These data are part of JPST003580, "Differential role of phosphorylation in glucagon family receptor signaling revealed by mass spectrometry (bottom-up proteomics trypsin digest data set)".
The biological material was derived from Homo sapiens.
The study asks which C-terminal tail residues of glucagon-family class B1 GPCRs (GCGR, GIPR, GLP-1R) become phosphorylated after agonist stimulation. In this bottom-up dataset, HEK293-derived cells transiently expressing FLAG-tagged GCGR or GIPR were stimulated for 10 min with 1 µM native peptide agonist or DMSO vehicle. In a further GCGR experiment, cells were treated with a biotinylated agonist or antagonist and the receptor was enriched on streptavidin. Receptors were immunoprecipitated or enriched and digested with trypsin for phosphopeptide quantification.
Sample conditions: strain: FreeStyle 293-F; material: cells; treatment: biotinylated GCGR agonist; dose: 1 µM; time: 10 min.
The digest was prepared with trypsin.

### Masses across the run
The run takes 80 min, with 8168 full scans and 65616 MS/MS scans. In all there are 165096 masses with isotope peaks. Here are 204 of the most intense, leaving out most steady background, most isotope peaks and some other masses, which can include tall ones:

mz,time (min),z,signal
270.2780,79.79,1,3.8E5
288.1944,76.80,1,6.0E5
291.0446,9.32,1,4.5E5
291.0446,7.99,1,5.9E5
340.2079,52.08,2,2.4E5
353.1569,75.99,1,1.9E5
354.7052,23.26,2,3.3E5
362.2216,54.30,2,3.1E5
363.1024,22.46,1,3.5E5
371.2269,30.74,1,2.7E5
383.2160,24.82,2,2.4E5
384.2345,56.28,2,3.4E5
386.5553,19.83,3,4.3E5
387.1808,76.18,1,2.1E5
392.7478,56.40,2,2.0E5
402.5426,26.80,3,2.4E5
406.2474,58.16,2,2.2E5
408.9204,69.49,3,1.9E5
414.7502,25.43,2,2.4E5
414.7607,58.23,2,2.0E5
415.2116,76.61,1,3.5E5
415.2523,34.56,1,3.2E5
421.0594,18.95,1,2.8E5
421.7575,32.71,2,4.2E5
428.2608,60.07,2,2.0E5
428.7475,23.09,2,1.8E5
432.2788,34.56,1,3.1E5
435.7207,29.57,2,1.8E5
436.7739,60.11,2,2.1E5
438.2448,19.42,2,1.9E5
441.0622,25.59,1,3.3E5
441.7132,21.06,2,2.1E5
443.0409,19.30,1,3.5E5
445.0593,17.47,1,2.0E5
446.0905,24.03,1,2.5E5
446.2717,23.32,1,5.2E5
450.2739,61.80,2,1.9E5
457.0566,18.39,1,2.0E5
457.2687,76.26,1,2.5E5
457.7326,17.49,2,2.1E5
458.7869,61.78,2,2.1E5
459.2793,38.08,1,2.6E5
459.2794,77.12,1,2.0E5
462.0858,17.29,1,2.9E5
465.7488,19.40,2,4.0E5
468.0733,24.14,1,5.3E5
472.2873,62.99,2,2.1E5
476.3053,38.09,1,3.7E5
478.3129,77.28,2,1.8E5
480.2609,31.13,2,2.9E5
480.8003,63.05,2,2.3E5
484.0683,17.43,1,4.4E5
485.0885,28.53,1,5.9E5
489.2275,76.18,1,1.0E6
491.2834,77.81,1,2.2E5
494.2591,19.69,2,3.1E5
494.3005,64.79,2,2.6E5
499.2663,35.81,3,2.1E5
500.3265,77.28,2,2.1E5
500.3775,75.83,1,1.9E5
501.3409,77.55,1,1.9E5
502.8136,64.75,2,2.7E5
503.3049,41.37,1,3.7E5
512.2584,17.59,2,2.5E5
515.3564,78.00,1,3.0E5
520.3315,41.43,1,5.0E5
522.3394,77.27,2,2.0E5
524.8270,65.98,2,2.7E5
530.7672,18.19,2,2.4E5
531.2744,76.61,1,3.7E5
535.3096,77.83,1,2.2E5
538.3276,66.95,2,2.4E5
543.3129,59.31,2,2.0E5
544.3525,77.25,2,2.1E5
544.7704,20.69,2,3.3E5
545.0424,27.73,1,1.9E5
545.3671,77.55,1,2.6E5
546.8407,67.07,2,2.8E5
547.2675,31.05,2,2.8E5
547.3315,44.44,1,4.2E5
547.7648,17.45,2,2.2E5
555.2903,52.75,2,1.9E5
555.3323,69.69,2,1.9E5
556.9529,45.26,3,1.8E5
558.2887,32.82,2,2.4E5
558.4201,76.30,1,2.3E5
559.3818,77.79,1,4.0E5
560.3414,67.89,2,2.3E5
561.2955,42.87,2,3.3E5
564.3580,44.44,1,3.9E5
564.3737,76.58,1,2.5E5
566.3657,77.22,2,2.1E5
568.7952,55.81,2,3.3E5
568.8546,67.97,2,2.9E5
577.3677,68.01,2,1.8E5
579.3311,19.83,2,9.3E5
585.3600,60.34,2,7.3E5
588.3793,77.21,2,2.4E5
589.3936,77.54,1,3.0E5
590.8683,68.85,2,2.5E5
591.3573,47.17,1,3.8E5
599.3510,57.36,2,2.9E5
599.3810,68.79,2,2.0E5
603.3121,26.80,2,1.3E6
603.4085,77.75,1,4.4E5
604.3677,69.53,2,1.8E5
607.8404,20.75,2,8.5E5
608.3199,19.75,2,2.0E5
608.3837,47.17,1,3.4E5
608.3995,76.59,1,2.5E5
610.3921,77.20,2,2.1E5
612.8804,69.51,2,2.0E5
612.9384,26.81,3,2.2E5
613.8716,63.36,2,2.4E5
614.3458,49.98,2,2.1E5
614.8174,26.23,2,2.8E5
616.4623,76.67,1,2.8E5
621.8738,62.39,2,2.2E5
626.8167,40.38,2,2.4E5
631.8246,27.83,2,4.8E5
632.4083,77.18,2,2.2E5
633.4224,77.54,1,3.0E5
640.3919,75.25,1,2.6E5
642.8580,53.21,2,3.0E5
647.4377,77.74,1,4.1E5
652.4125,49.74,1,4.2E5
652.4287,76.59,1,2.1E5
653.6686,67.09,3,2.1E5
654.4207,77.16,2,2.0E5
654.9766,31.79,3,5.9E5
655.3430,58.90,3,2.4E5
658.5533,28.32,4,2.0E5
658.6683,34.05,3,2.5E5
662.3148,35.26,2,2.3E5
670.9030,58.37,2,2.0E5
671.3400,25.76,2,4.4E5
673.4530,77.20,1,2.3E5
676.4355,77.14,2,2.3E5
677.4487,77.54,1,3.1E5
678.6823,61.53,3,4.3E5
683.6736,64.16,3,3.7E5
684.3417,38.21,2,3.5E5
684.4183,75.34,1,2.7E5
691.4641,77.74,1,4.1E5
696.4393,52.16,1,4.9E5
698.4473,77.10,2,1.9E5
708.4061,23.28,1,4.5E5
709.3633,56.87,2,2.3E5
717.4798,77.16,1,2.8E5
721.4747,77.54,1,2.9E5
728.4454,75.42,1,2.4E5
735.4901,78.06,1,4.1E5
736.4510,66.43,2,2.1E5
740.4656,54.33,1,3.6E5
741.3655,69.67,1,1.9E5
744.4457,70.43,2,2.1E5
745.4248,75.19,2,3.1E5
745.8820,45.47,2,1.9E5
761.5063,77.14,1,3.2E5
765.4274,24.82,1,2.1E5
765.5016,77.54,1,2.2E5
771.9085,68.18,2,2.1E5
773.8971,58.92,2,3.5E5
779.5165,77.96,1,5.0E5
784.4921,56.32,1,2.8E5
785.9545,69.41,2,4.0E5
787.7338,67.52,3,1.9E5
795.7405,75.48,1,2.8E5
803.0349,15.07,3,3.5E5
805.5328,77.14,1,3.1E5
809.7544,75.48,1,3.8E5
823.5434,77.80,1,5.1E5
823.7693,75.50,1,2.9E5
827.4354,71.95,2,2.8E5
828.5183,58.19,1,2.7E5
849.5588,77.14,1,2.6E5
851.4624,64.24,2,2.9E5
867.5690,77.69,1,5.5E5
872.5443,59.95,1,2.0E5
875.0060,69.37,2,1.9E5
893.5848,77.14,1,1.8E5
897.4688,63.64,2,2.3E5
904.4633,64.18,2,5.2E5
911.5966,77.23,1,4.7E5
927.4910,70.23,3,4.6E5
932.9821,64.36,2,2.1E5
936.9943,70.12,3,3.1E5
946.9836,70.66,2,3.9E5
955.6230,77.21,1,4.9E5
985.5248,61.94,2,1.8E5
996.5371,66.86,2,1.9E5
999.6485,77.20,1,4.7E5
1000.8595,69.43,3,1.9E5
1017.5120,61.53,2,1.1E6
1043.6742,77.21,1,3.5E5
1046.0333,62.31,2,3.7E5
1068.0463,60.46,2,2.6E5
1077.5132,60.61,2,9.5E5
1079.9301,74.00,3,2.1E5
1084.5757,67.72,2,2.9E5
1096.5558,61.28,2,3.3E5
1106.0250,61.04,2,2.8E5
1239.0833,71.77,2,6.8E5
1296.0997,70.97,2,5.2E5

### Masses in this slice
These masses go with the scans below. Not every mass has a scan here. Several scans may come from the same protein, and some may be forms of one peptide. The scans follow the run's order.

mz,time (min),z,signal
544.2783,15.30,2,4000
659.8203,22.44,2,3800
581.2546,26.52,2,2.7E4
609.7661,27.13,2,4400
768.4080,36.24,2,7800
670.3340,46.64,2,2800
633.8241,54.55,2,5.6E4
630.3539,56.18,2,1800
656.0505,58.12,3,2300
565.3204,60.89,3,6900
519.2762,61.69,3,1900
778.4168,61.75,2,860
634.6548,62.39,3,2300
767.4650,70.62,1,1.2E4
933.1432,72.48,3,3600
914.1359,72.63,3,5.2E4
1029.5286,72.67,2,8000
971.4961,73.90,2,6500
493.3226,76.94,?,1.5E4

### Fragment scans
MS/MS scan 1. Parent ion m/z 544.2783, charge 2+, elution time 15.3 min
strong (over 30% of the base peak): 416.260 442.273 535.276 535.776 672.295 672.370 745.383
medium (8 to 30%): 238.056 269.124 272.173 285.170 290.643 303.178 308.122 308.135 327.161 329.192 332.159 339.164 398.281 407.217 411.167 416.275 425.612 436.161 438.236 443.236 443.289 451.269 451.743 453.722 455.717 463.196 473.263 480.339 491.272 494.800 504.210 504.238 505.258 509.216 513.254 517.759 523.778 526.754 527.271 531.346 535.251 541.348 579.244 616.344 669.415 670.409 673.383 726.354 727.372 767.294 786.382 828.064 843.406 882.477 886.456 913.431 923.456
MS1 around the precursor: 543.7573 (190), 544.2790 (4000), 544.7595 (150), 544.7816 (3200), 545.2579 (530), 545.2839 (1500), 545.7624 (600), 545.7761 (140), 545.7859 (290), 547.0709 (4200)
Peak identities: y3 at 303.178, y4 at 416.260, y6 at 616.344, y7 at 745.383, b5 at 672.295, b8 at 913.431, y7-H2O at 727.372, parent-H2O^2 at 535.276
Putative peptide: E[Carbamidomethyl]REAELGAR (less likely, 30%); [Carbamidomethyl]-EREAELGAR (less likely, 5%)
Protein: Polyadenylate-binding protein 1 (PABPC1, P11940) (or a close relative), if the peptide is right

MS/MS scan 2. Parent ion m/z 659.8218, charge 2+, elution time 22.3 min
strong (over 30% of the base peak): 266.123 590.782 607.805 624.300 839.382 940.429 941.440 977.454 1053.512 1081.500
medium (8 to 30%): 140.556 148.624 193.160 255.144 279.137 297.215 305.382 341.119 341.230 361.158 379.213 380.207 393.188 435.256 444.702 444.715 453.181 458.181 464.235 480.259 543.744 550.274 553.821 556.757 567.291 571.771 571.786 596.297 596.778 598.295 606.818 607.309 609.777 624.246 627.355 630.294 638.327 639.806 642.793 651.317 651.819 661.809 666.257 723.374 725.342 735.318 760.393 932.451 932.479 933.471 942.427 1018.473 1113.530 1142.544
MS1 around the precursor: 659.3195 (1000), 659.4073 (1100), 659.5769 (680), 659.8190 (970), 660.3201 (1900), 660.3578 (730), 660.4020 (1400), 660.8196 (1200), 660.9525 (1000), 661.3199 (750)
Peak identities: y5 at 725.342, y6 at 839.382, y7 at 940.429, y8 at 1053.512, y9^2 at 624.300, b2 at 266.123, b3 at 379.213, b4 at 480.259
Putative peptide: AH[Carbamidomethyl]LTNQYMQR (less likely, 30%); [Carbamidomethyl]-AHLTNQYMQR (less likely, 10%)
Protein: Polyadenylate-binding protein 1 (PABPC1, P11940) (or a close relative), if the peptide is right

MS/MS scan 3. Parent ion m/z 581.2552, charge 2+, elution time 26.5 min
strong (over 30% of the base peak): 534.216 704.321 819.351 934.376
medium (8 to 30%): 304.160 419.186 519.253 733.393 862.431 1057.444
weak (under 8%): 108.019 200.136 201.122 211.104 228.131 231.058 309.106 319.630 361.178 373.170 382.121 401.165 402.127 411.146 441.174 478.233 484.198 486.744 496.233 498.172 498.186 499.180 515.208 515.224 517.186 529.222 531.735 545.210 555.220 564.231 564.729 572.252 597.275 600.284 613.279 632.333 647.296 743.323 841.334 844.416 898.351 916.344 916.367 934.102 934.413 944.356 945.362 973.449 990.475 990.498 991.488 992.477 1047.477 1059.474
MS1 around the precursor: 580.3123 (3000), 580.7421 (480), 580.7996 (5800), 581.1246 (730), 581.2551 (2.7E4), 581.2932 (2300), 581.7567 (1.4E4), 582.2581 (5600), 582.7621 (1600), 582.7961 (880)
Peak identities: y2 at 304.160, y3 at 419.186, y4 at 534.216, y5 at 647.296, y6 at 704.321, y7 at 819.351, y8 at 934.376, y9 at 1047.477, b2 at 228.131, b5 at 515.208, b7 at 743.323, y4-NH3 at 517.186, y7-H2O^2 at 401.165, y8-H2O at 916.367, y9-H2O^2 at 515.224, b2-NH3 at 211.104, b5-NH3 at 498.186, b8-NH3 at 841.334, a2 at 200.136, parent-H2O^2 at 572.252
Putative peptide: NLDDGIDDER (almost certain, 99%)
Protein: Polyadenylate-binding protein 1 (PABPC1, P11940) (or a close relative)

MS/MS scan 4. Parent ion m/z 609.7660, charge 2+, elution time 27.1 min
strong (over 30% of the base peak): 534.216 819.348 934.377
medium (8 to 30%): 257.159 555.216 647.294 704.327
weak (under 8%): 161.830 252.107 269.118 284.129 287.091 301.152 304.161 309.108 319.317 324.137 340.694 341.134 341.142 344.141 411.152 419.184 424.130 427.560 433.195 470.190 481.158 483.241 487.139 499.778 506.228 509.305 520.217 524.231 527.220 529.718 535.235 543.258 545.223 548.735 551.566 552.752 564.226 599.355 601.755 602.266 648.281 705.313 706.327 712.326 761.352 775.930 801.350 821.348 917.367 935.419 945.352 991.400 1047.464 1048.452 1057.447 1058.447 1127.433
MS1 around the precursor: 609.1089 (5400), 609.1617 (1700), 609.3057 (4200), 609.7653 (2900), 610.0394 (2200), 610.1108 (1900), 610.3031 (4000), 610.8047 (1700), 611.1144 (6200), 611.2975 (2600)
Against scan 3, this peptide measures about 57.02 Da heavier. Recurring here: scan 3's y2, y3, y4, y5, y6, y7, y8 and y9.
Peak identities: y2 at 304.161, y3 at 419.184, y4 at 534.216, y5 at 647.294, y6 at 704.327, y7 at 819.348, y8 at 934.377, y9 at 1047.464, y9^2 at 524.231, y7-H2O at 801.350, a2 at 257.159
Putative peptide: [Carbamidomethyl]-NLDDGIDDER (more likely than not, 75%)
Protein: Polyadenylate-binding protein 1 (PABPC1, P11940) (or a close relative), if the peptide is right

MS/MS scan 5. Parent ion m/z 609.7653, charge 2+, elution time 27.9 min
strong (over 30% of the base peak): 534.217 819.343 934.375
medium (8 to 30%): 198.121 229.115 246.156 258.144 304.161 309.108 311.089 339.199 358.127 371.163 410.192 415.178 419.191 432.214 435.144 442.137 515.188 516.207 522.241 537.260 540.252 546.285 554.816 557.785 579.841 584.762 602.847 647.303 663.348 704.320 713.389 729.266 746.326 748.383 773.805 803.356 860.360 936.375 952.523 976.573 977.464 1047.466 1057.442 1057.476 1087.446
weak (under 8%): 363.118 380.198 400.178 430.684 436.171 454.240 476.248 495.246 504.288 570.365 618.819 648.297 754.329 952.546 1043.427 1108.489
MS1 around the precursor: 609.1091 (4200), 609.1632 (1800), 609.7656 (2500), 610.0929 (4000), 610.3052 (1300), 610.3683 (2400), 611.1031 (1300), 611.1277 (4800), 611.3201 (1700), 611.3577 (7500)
Peak identities: none
Putative peptide: no peptide assigned

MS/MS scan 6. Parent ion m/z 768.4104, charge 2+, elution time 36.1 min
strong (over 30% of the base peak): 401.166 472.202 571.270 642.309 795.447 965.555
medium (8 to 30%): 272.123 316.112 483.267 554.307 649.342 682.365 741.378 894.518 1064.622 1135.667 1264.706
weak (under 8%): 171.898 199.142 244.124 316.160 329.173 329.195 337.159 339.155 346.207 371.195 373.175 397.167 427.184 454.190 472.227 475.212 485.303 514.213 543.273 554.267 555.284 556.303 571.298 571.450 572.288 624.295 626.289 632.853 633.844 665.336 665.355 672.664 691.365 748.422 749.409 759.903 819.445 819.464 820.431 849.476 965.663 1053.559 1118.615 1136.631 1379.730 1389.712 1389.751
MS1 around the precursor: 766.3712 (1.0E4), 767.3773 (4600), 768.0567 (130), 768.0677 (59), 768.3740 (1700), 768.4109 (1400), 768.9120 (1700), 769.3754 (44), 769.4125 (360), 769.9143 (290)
Peak identities: y3 at 346.207, y4 at 483.267, y5 at 554.307, y6 at 682.365, y7 at 795.447, y8 at 894.518, y9 at 965.555, y10 at 1064.622, y11 at 1135.667, y12 at 1264.706, y12^2 at 632.853, y13 at 1379.730, b2 at 272.123, b3 at 401.166, b4 at 472.202, b5 at 571.270, b6 at 642.309, b7 at 741.378, b10 at 1053.559, b13 at 1389.712, y6-NH3 at 665.336, b4-H2O at 454.190, b6-H2O at 624.295, a3 at 373.175, a5 at 543.273, parent-NH3^2 at 759.903, int(DEA) at 316.112, int(EAVA) at 371.195
Putative peptide: [Carbamidomethyl]-VDEAVAVLQAHQAK (highly likely, 90%)
Protein: Polyadenylate-binding protein 1 (PABPC1, P11940) (or a close relative)

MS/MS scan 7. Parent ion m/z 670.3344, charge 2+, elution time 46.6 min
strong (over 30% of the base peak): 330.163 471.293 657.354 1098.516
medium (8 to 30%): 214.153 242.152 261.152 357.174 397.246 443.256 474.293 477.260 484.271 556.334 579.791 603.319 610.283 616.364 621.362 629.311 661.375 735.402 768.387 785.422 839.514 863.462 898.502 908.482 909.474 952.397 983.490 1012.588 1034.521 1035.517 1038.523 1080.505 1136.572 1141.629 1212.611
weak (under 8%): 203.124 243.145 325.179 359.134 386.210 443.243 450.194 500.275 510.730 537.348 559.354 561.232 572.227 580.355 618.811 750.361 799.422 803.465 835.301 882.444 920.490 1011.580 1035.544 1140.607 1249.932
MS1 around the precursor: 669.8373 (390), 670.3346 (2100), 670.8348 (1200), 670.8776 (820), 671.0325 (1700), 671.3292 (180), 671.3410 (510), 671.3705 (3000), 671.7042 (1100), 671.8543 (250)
Peak identities: y4 at 474.293, y5 at 621.362, y6 at 735.402, y7 at 882.444, y8 at 983.490, y9 at 1098.516, b2 at 242.152, b3 at 357.174, y9-CH4SO at 1034.521, y9-H2O at 1080.505, a2 at 214.153
Putative peptide: [Carbamidomethyl]-ALDTM[Oxidation]NFDVIK (more likely than not, 70%)
Protein: Polyadenylate-binding protein 1 (PABPC1, P11940) (or a close relative), if the peptide is right

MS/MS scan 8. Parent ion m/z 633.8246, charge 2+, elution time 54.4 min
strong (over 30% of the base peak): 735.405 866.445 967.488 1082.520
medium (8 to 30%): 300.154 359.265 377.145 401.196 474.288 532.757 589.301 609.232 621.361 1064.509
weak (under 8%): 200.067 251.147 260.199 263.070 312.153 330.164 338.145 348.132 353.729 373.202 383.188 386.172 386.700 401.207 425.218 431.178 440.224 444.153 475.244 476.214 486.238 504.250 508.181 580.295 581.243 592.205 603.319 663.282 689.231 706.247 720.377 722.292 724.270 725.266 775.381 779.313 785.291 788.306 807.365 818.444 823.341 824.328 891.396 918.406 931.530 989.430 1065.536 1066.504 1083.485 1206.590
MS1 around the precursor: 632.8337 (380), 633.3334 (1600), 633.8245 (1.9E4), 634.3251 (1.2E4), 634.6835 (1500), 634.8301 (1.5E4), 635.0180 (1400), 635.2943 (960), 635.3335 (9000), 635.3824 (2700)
Peak identities: y2 at 260.199, y3 at 359.265, y4 at 474.288, y5 at 621.361, y6 at 735.405, y7 at 866.445, y8 at 967.488, y9 at 1082.520, b3 at 300.154, b4 at 401.207, y7-NH3^2 at 425.218, y8-H2O^2 at 475.244, y9-H2O at 1064.509, y9-H2O^2 at 532.757, y10-H2O^2 at 589.301, b4-H2O at 383.188, b9-H2O at 989.430, int(LDT-H2O) at 312.153, int(LDT) at 330.164, int(NFD) at 377.145, int(NFDV) at 476.214
Putative peptide: ALDTMNFDVIK (almost certain, 99%)
Protein: Polyadenylate-binding protein 1 (PABPC1, P11940) (or a close relative)

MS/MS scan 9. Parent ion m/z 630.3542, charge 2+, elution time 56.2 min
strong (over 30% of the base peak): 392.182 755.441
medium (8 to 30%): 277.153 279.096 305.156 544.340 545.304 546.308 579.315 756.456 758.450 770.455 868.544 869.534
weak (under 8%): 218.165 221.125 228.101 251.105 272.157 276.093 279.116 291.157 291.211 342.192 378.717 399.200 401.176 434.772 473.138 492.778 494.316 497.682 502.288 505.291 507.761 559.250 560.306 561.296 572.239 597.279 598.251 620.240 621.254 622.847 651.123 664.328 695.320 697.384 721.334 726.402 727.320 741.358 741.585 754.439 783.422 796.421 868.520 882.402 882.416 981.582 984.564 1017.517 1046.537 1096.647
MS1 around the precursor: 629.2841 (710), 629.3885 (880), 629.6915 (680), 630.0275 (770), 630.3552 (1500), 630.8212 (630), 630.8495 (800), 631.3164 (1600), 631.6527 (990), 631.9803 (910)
Peak identities: y5 at 545.304, y7 at 755.441, y8 at 868.520, y8^2 at 434.772, y10 at 1096.647, b2 at 279.096, b3 at 392.182, b6-H2O at 697.384, a2 at 251.105
Putative peptide: YDILPLSPVSR (almost certain, 99%)
Protein: CTD nuclear envelope phosphatase 1 (CTDNEP1, O95476)

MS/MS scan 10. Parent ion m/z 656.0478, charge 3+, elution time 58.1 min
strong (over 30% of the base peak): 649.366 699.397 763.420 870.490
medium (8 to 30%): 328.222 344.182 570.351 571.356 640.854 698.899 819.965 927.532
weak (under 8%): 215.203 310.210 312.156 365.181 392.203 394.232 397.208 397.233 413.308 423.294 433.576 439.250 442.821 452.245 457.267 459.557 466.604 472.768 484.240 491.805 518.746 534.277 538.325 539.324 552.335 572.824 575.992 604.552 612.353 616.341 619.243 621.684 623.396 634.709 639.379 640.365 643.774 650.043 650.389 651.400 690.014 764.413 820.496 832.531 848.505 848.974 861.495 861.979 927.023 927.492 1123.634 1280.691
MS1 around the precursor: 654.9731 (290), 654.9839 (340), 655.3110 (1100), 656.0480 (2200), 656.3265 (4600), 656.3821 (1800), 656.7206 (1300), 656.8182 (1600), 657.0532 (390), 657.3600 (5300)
Peak identities: y5 at 571.356, y12^2 at 649.366, y13^2 at 698.899, y14^2 at 763.420, y15^2 at 819.965, y16^2 at 870.490, y17^2 at 927.023, b3 at 328.222, b5 at 570.351, y12-NH3 at 1280.691, y12-H2O^2 at 640.365, y12-NH3^2 at 640.854, y16-NH3^2 at 861.979, b3-H2O at 310.210, b4-H2O at 423.294, b5-H2O at 552.335, b6-H2O at 651.400, parent-H2O^3 at 650.043, int(TLE) at 344.182, int(LTLE) at 457.267, int(PGVTE) at 484.240, y13^2 13C at 699.397, y17^2 13C at 927.532
Putative peptide: LLTLEVPGVTESRPSVLR (highly likely, 90%)
Protein: Helicase MOV-10 (MOV10, Q9HCE1)

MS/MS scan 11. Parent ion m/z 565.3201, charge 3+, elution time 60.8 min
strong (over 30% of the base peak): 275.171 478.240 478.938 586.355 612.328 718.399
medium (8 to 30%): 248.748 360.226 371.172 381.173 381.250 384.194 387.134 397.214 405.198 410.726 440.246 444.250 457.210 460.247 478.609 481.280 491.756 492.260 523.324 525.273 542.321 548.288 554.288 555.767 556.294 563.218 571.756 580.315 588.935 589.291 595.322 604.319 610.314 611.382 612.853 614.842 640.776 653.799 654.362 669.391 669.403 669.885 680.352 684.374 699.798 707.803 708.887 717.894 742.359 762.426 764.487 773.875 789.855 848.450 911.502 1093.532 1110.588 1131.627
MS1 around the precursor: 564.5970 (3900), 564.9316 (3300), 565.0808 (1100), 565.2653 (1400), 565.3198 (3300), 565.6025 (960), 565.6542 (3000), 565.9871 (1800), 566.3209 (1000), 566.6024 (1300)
Peak identities: y3 at 275.171, y6 at 586.355, y9^2 at 491.756, y10 at 1110.588, y11^2 at 612.328, y7-H2O at 762.426, y10-NH3 at 1093.532, y13-NH3^2 at 708.887, int(PTLAG) at 440.246, int(PLIQA) at 523.324, int(PLIQAM) at 654.362, y9^2 13C at 492.260
Putative peptide: LFPLIQAMH[Carbamidomethyl]PTLAGK (less likely, 30%); LFPLIQAM[Carbamidomethyl]HPTLAGK (less likely, 5%)
Protein: Polyadenylate-binding protein 1 (PABPC1, P11940) (or a close relative), if the peptide is right

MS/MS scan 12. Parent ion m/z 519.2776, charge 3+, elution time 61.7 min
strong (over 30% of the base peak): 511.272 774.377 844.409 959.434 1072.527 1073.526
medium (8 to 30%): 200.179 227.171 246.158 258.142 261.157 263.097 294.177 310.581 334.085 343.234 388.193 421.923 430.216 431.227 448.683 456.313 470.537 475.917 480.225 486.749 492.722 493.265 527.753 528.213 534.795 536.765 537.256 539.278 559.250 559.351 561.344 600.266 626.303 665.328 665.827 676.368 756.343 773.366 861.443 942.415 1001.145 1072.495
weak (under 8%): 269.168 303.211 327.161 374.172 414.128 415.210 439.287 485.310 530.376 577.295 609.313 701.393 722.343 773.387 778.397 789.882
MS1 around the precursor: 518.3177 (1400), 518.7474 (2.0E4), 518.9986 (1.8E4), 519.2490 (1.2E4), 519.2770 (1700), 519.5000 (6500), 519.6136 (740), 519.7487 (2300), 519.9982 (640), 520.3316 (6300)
Peak identities: y2 at 246.158, y5 at 511.272, y6 at 626.303, y7 at 773.366, y8 at 844.409, y9 at 959.434, y9^2 at 480.225, y10 at 1072.527, y10^2 at 536.765, y13^2 at 665.328, y7-NH3 at 756.343, y9-NH3 at 942.415, y10-H2O^2 at 527.753
Putative peptide: LLSGLLDAFDGHAAR (almost certain, 99%)
Protein: CDP-diacylglycerol--inositol 3-phosphatidyltransferase (CDIPT, O14735)

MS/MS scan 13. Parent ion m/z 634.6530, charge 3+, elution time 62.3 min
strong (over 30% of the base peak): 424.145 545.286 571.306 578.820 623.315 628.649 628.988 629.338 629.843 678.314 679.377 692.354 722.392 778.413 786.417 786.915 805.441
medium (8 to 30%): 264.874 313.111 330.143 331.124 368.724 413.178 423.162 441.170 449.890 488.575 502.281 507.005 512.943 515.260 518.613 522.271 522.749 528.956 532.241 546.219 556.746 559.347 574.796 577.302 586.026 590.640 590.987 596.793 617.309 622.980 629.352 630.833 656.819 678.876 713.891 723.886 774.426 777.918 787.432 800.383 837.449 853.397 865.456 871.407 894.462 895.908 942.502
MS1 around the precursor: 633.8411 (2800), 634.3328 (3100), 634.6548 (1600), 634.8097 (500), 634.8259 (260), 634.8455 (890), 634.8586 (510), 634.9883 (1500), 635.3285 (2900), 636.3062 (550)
Peak identities: y4 at 545.286, y5 at 692.354, y6 at 805.441, y7 at 942.502, y8^2 at 522.271, y9^2 at 578.820, y10^2 at 629.338, y11^2 at 678.876, y12^2 at 722.392, y13^2 at 786.417, y15^2 at 865.456, y15^3 at 577.302, b4 at 331.124, b6 at 546.219, y12-NH3^2 at 713.891, y13-NH3^2 at 777.918, b4-H2O at 313.111, b5-H2O at 441.170, b12-H2O^2 at 596.793, parent-H2O^3 at 628.649, parent-NH3^3 at 628.988, y10^2 13C at 629.843, y13-NH3^2 13C at 778.413, y13^2 13C at 786.915
Putative peptide: N[Deamidated]GGTQSVTLTHLFPLC[Carbamidomethyl]R (highly likely, 95%); NGGTQ[Deamidated]SVTLTHLFPLC[Carbamidomethyl]R (less likely, 5%)
Protein: Helicase MOV-10 (MOV10, Q9HCE1)

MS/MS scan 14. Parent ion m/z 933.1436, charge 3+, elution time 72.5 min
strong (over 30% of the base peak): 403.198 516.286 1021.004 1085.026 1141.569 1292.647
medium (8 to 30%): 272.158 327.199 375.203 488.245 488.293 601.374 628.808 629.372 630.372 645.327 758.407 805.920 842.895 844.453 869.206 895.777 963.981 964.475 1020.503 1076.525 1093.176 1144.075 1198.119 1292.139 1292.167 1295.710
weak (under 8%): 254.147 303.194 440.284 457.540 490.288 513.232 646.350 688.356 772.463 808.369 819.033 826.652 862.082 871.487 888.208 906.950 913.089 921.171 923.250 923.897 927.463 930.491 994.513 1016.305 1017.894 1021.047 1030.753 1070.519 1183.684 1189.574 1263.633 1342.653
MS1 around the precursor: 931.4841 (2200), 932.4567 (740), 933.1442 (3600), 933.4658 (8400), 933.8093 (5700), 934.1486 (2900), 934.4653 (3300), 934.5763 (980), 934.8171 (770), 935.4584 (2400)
Peak identities: y6 at 688.356, y8 at 930.491, y13^2 at 805.920, y16^2 at 963.981, y17^2 at 1020.503, y18^2 at 1085.026, y19^2 at 1141.569, y20^2 at 1198.119, y21^2 at 1263.633, y22^2 at 1292.139, y23^2 at 1342.653, b3 at 272.158, b4 at 403.198, b5 at 516.286, b6 at 629.372, b7 at 758.407, b8 at 871.487, y18-NH3^2 at 1076.525, b3-H2O at 254.147, a4 at 375.203, a5 at 488.293, a6 at 601.374, parent-NH3^3 at 927.463, y16^2 13C at 964.475, y17^2 13C at 1021.004
Putative peptide: ITGMLLEIDNSELLHM[Carbamidomethyl]LESPESLR (less likely, 20%); ITGMLLEIDNSELLH[Carbamidomethyl]MLESPESLR (less likely, 15%)
Protein: Polyadenylate-binding protein 1 (PABPC1, P11940) (or a close relative), if the peptide is right

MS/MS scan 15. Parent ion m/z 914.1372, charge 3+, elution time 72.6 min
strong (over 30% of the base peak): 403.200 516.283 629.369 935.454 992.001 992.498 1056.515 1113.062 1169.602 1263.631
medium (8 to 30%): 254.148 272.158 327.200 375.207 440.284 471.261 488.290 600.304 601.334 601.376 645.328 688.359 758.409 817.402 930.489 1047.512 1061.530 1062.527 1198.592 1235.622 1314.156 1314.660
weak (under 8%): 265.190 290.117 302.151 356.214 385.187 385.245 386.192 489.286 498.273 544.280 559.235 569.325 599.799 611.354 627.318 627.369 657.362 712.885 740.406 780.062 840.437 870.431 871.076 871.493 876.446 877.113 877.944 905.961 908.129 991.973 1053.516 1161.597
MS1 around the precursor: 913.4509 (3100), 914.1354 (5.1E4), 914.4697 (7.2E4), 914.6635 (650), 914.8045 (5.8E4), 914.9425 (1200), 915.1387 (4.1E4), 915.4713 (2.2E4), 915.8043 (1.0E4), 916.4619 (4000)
Peak identities: y5 at 601.334, y6 at 688.359, y7 at 817.402, y8 at 930.489, y9 at 1061.530, y10 at 1198.592, y10^2 at 599.799, y12^2 at 712.885, y15^2 at 877.944, y16^2 at 935.454, y17^2 at 992.001, y18^2 at 1056.515, y19^2 at 1113.062, y20^2 at 1169.602, y22^2 at 1263.631, y23^2 at 1314.156, b3 at 272.158, b4 at 403.200, b5 at 516.283, b6 at 629.369, b7 at 758.409, b8 at 871.493, b15^2 at 840.437, b16^2 at 905.961, y18-H2O^2 at 1047.512, b3-H2O at 254.148, b4-H2O at 385.187, b5-H2O at 498.273, b6-H2O at 611.354, b7-H2O at 740.406, a4 at 375.207, a5 at 488.290, a6 at 601.376, parent-H2O^3 at 908.129, int(TGM) at 290.117, int(GML) at 302.151, y17^2 13C at 992.498, y9 13C at 1062.527, y23^2 13C at 1314.660
Putative peptide: ITGMLLEIDNSELLHMLESPESLR (almost certain, 99%)
Protein: Polyadenylate-binding protein 1 (PABPC1, P11940) (or a close relative)

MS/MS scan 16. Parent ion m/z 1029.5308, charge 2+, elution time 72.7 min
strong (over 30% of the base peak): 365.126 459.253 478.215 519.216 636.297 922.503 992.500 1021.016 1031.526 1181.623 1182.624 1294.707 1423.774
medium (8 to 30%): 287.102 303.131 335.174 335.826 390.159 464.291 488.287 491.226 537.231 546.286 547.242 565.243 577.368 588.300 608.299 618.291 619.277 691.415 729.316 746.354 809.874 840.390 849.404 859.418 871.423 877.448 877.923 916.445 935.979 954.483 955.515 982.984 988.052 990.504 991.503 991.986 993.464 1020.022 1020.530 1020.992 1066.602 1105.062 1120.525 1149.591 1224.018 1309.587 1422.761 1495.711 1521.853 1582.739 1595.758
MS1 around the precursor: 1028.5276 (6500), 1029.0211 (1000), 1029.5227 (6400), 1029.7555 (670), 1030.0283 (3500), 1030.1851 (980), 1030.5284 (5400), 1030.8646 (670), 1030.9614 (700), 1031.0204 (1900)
Peak identities: y4 at 464.291, y5 at 577.368, y6 at 691.415, y9 at 1066.602, y10 at 1181.623, y11 at 1294.707, y12 at 1422.761, y13 at 1521.853, b3 at 303.131, b4 at 390.159, b5 at 537.231, b6 at 636.297, b8 at 877.448, b5-H2O at 519.216, b6-H2O at 618.291, b6-NH3 at 619.277, b7-H2O at 746.354, b8-H2O at 859.418, parent-H2O^2 at 1020.530, parent-NH3^2 at 1021.016, int(FVQL) at 488.287, y10 13C at 1182.624
Putative peptide: SSQSFVQLDLDFNLGFLK (almost certain, 99%)
Protein: Helicase MOV-10 (MOV10, Q9HCE1)

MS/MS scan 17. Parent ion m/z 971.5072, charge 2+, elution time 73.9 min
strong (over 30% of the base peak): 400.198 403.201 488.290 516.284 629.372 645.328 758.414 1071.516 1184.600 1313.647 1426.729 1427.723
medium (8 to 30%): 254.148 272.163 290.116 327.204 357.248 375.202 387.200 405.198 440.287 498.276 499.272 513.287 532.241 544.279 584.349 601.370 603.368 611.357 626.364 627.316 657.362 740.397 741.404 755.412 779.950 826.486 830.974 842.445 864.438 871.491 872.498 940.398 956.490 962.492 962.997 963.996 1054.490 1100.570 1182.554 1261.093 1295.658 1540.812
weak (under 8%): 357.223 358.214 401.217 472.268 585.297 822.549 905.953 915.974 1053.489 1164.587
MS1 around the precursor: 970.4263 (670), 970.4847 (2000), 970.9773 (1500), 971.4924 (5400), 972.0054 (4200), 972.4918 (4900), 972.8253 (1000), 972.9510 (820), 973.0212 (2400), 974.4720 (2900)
Against scan 15, the neutral mass is about 798.39 Da lighter. Recurring here: scan 15's b3, b4, b5, b6, b7, b8 and b16^2. Shifted by that mass, divided by the ion's charge: scan 15's y10 to 400.198 (y3 here), y22^2 to 864.438 (y15^2 here).
Peak identities: y3 at 400.198, y4 at 513.287, y5 at 626.364, y6 at 755.412, y7 at 842.445, y8 at 956.490, y9 at 1071.516, y10 at 1184.600, y11 at 1313.647, y12 at 1426.729, y15^2 at 864.438, b3 at 272.163, b4 at 403.201, b5 at 516.284, b6 at 629.372, b7 at 758.414, b8 at 871.491, b10 at 1100.570, b16^2 at 905.953, y9-NH3 at 1054.490, b3-H2O at 254.148, b5-H2O at 498.276, b6-H2O at 611.357, b7-H2O at 740.397, a5 at 488.290, parent-H2O^2 at 962.492, parent-NH3^2 at 962.997, int(TGM) at 290.116, int(MLL) at 358.214, y12 13C at 1427.723
Putative peptide: ITGMLLEIDNSELLHML (almost certain, 99%)
Protein: Polyadenylate-binding protein 1 (PABPC1, P11940) (or a close relative)

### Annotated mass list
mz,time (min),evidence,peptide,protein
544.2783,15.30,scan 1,E[Carbamidomethyl]REAELGAR (only a guess),"PABPC1 (or a close relative), if the peptide is right"
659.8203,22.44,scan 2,AH[Carbamidomethyl]LTNQYMQR (only a guess),"PABPC1 (or a close relative), if the peptide is right"
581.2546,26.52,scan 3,NLDDGIDDER,PABPC1 (or a close relative)
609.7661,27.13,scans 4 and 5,[Carbamidomethyl]-NLDDGIDDER (uncertain),"PABPC1 (or a close relative), if the peptide is right"
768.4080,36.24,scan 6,[Carbamidomethyl]-VDEAVAVLQAHQAK,PABPC1 (or a close relative)
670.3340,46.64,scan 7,[Carbamidomethyl]-ALDTM[Oxidation]NFDVIK (uncertain),"PABPC1 (or a close relative), if the peptide is right"
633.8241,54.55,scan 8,ALDTMNFDVIK,PABPC1 (or a close relative)
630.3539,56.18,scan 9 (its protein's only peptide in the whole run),YDILPLSPVSR,CTDNEP1 (rests on one peptide)
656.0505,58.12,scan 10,LLTLEVPGVTESRPSVLR,MOV10
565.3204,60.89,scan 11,LFPLIQAMH[Carbamidomethyl]PTLAGK (only a guess),"PABPC1 (or a close relative), if the peptide is right"
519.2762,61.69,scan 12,LLSGLLDAFDGHAAR,CDIPT
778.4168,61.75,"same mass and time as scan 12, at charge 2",LLSGLLDAFDGHAAR,CDIPT
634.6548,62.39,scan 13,N[Deamidated]GGTQSVTLTHLFPLC[Carbamidomethyl]R (site uncertain),MOV10
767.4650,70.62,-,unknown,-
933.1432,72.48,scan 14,ITGMLLEIDNSELLHM[Carbamidomethyl]LESPESLR (only a guess),"PABPC1 (or a close relative), if the peptide is right"
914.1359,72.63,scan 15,ITGMLLEIDNSELLHMLESPESLR,PABPC1 (or a close relative)
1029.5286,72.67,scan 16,SSQSFVQLDLDFNLGFLK,MOV10
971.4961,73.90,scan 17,ITGMLLEIDNSELLHML,PABPC1 (or a close relative)
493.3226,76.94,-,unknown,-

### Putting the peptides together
- Scans 3, 6, 8, 15 and 17: 5 peptides of Polyadenylate-binding protein 1 (PABPC1, P11940). These scans cover residues 68-78, 300-309, 581-604 and 607-620 of its 636 residues. Each could also come from a close relative. Scans 1, 2, 4, 7, 11 and 14 may belong here too.
- Scans 10, 13 and 16: 3 peptides of Helicase MOV-10 (MOV10, Q9HCE1). These scans cover residues 157-173, 376-393 and 883-900 of its 1003 residues.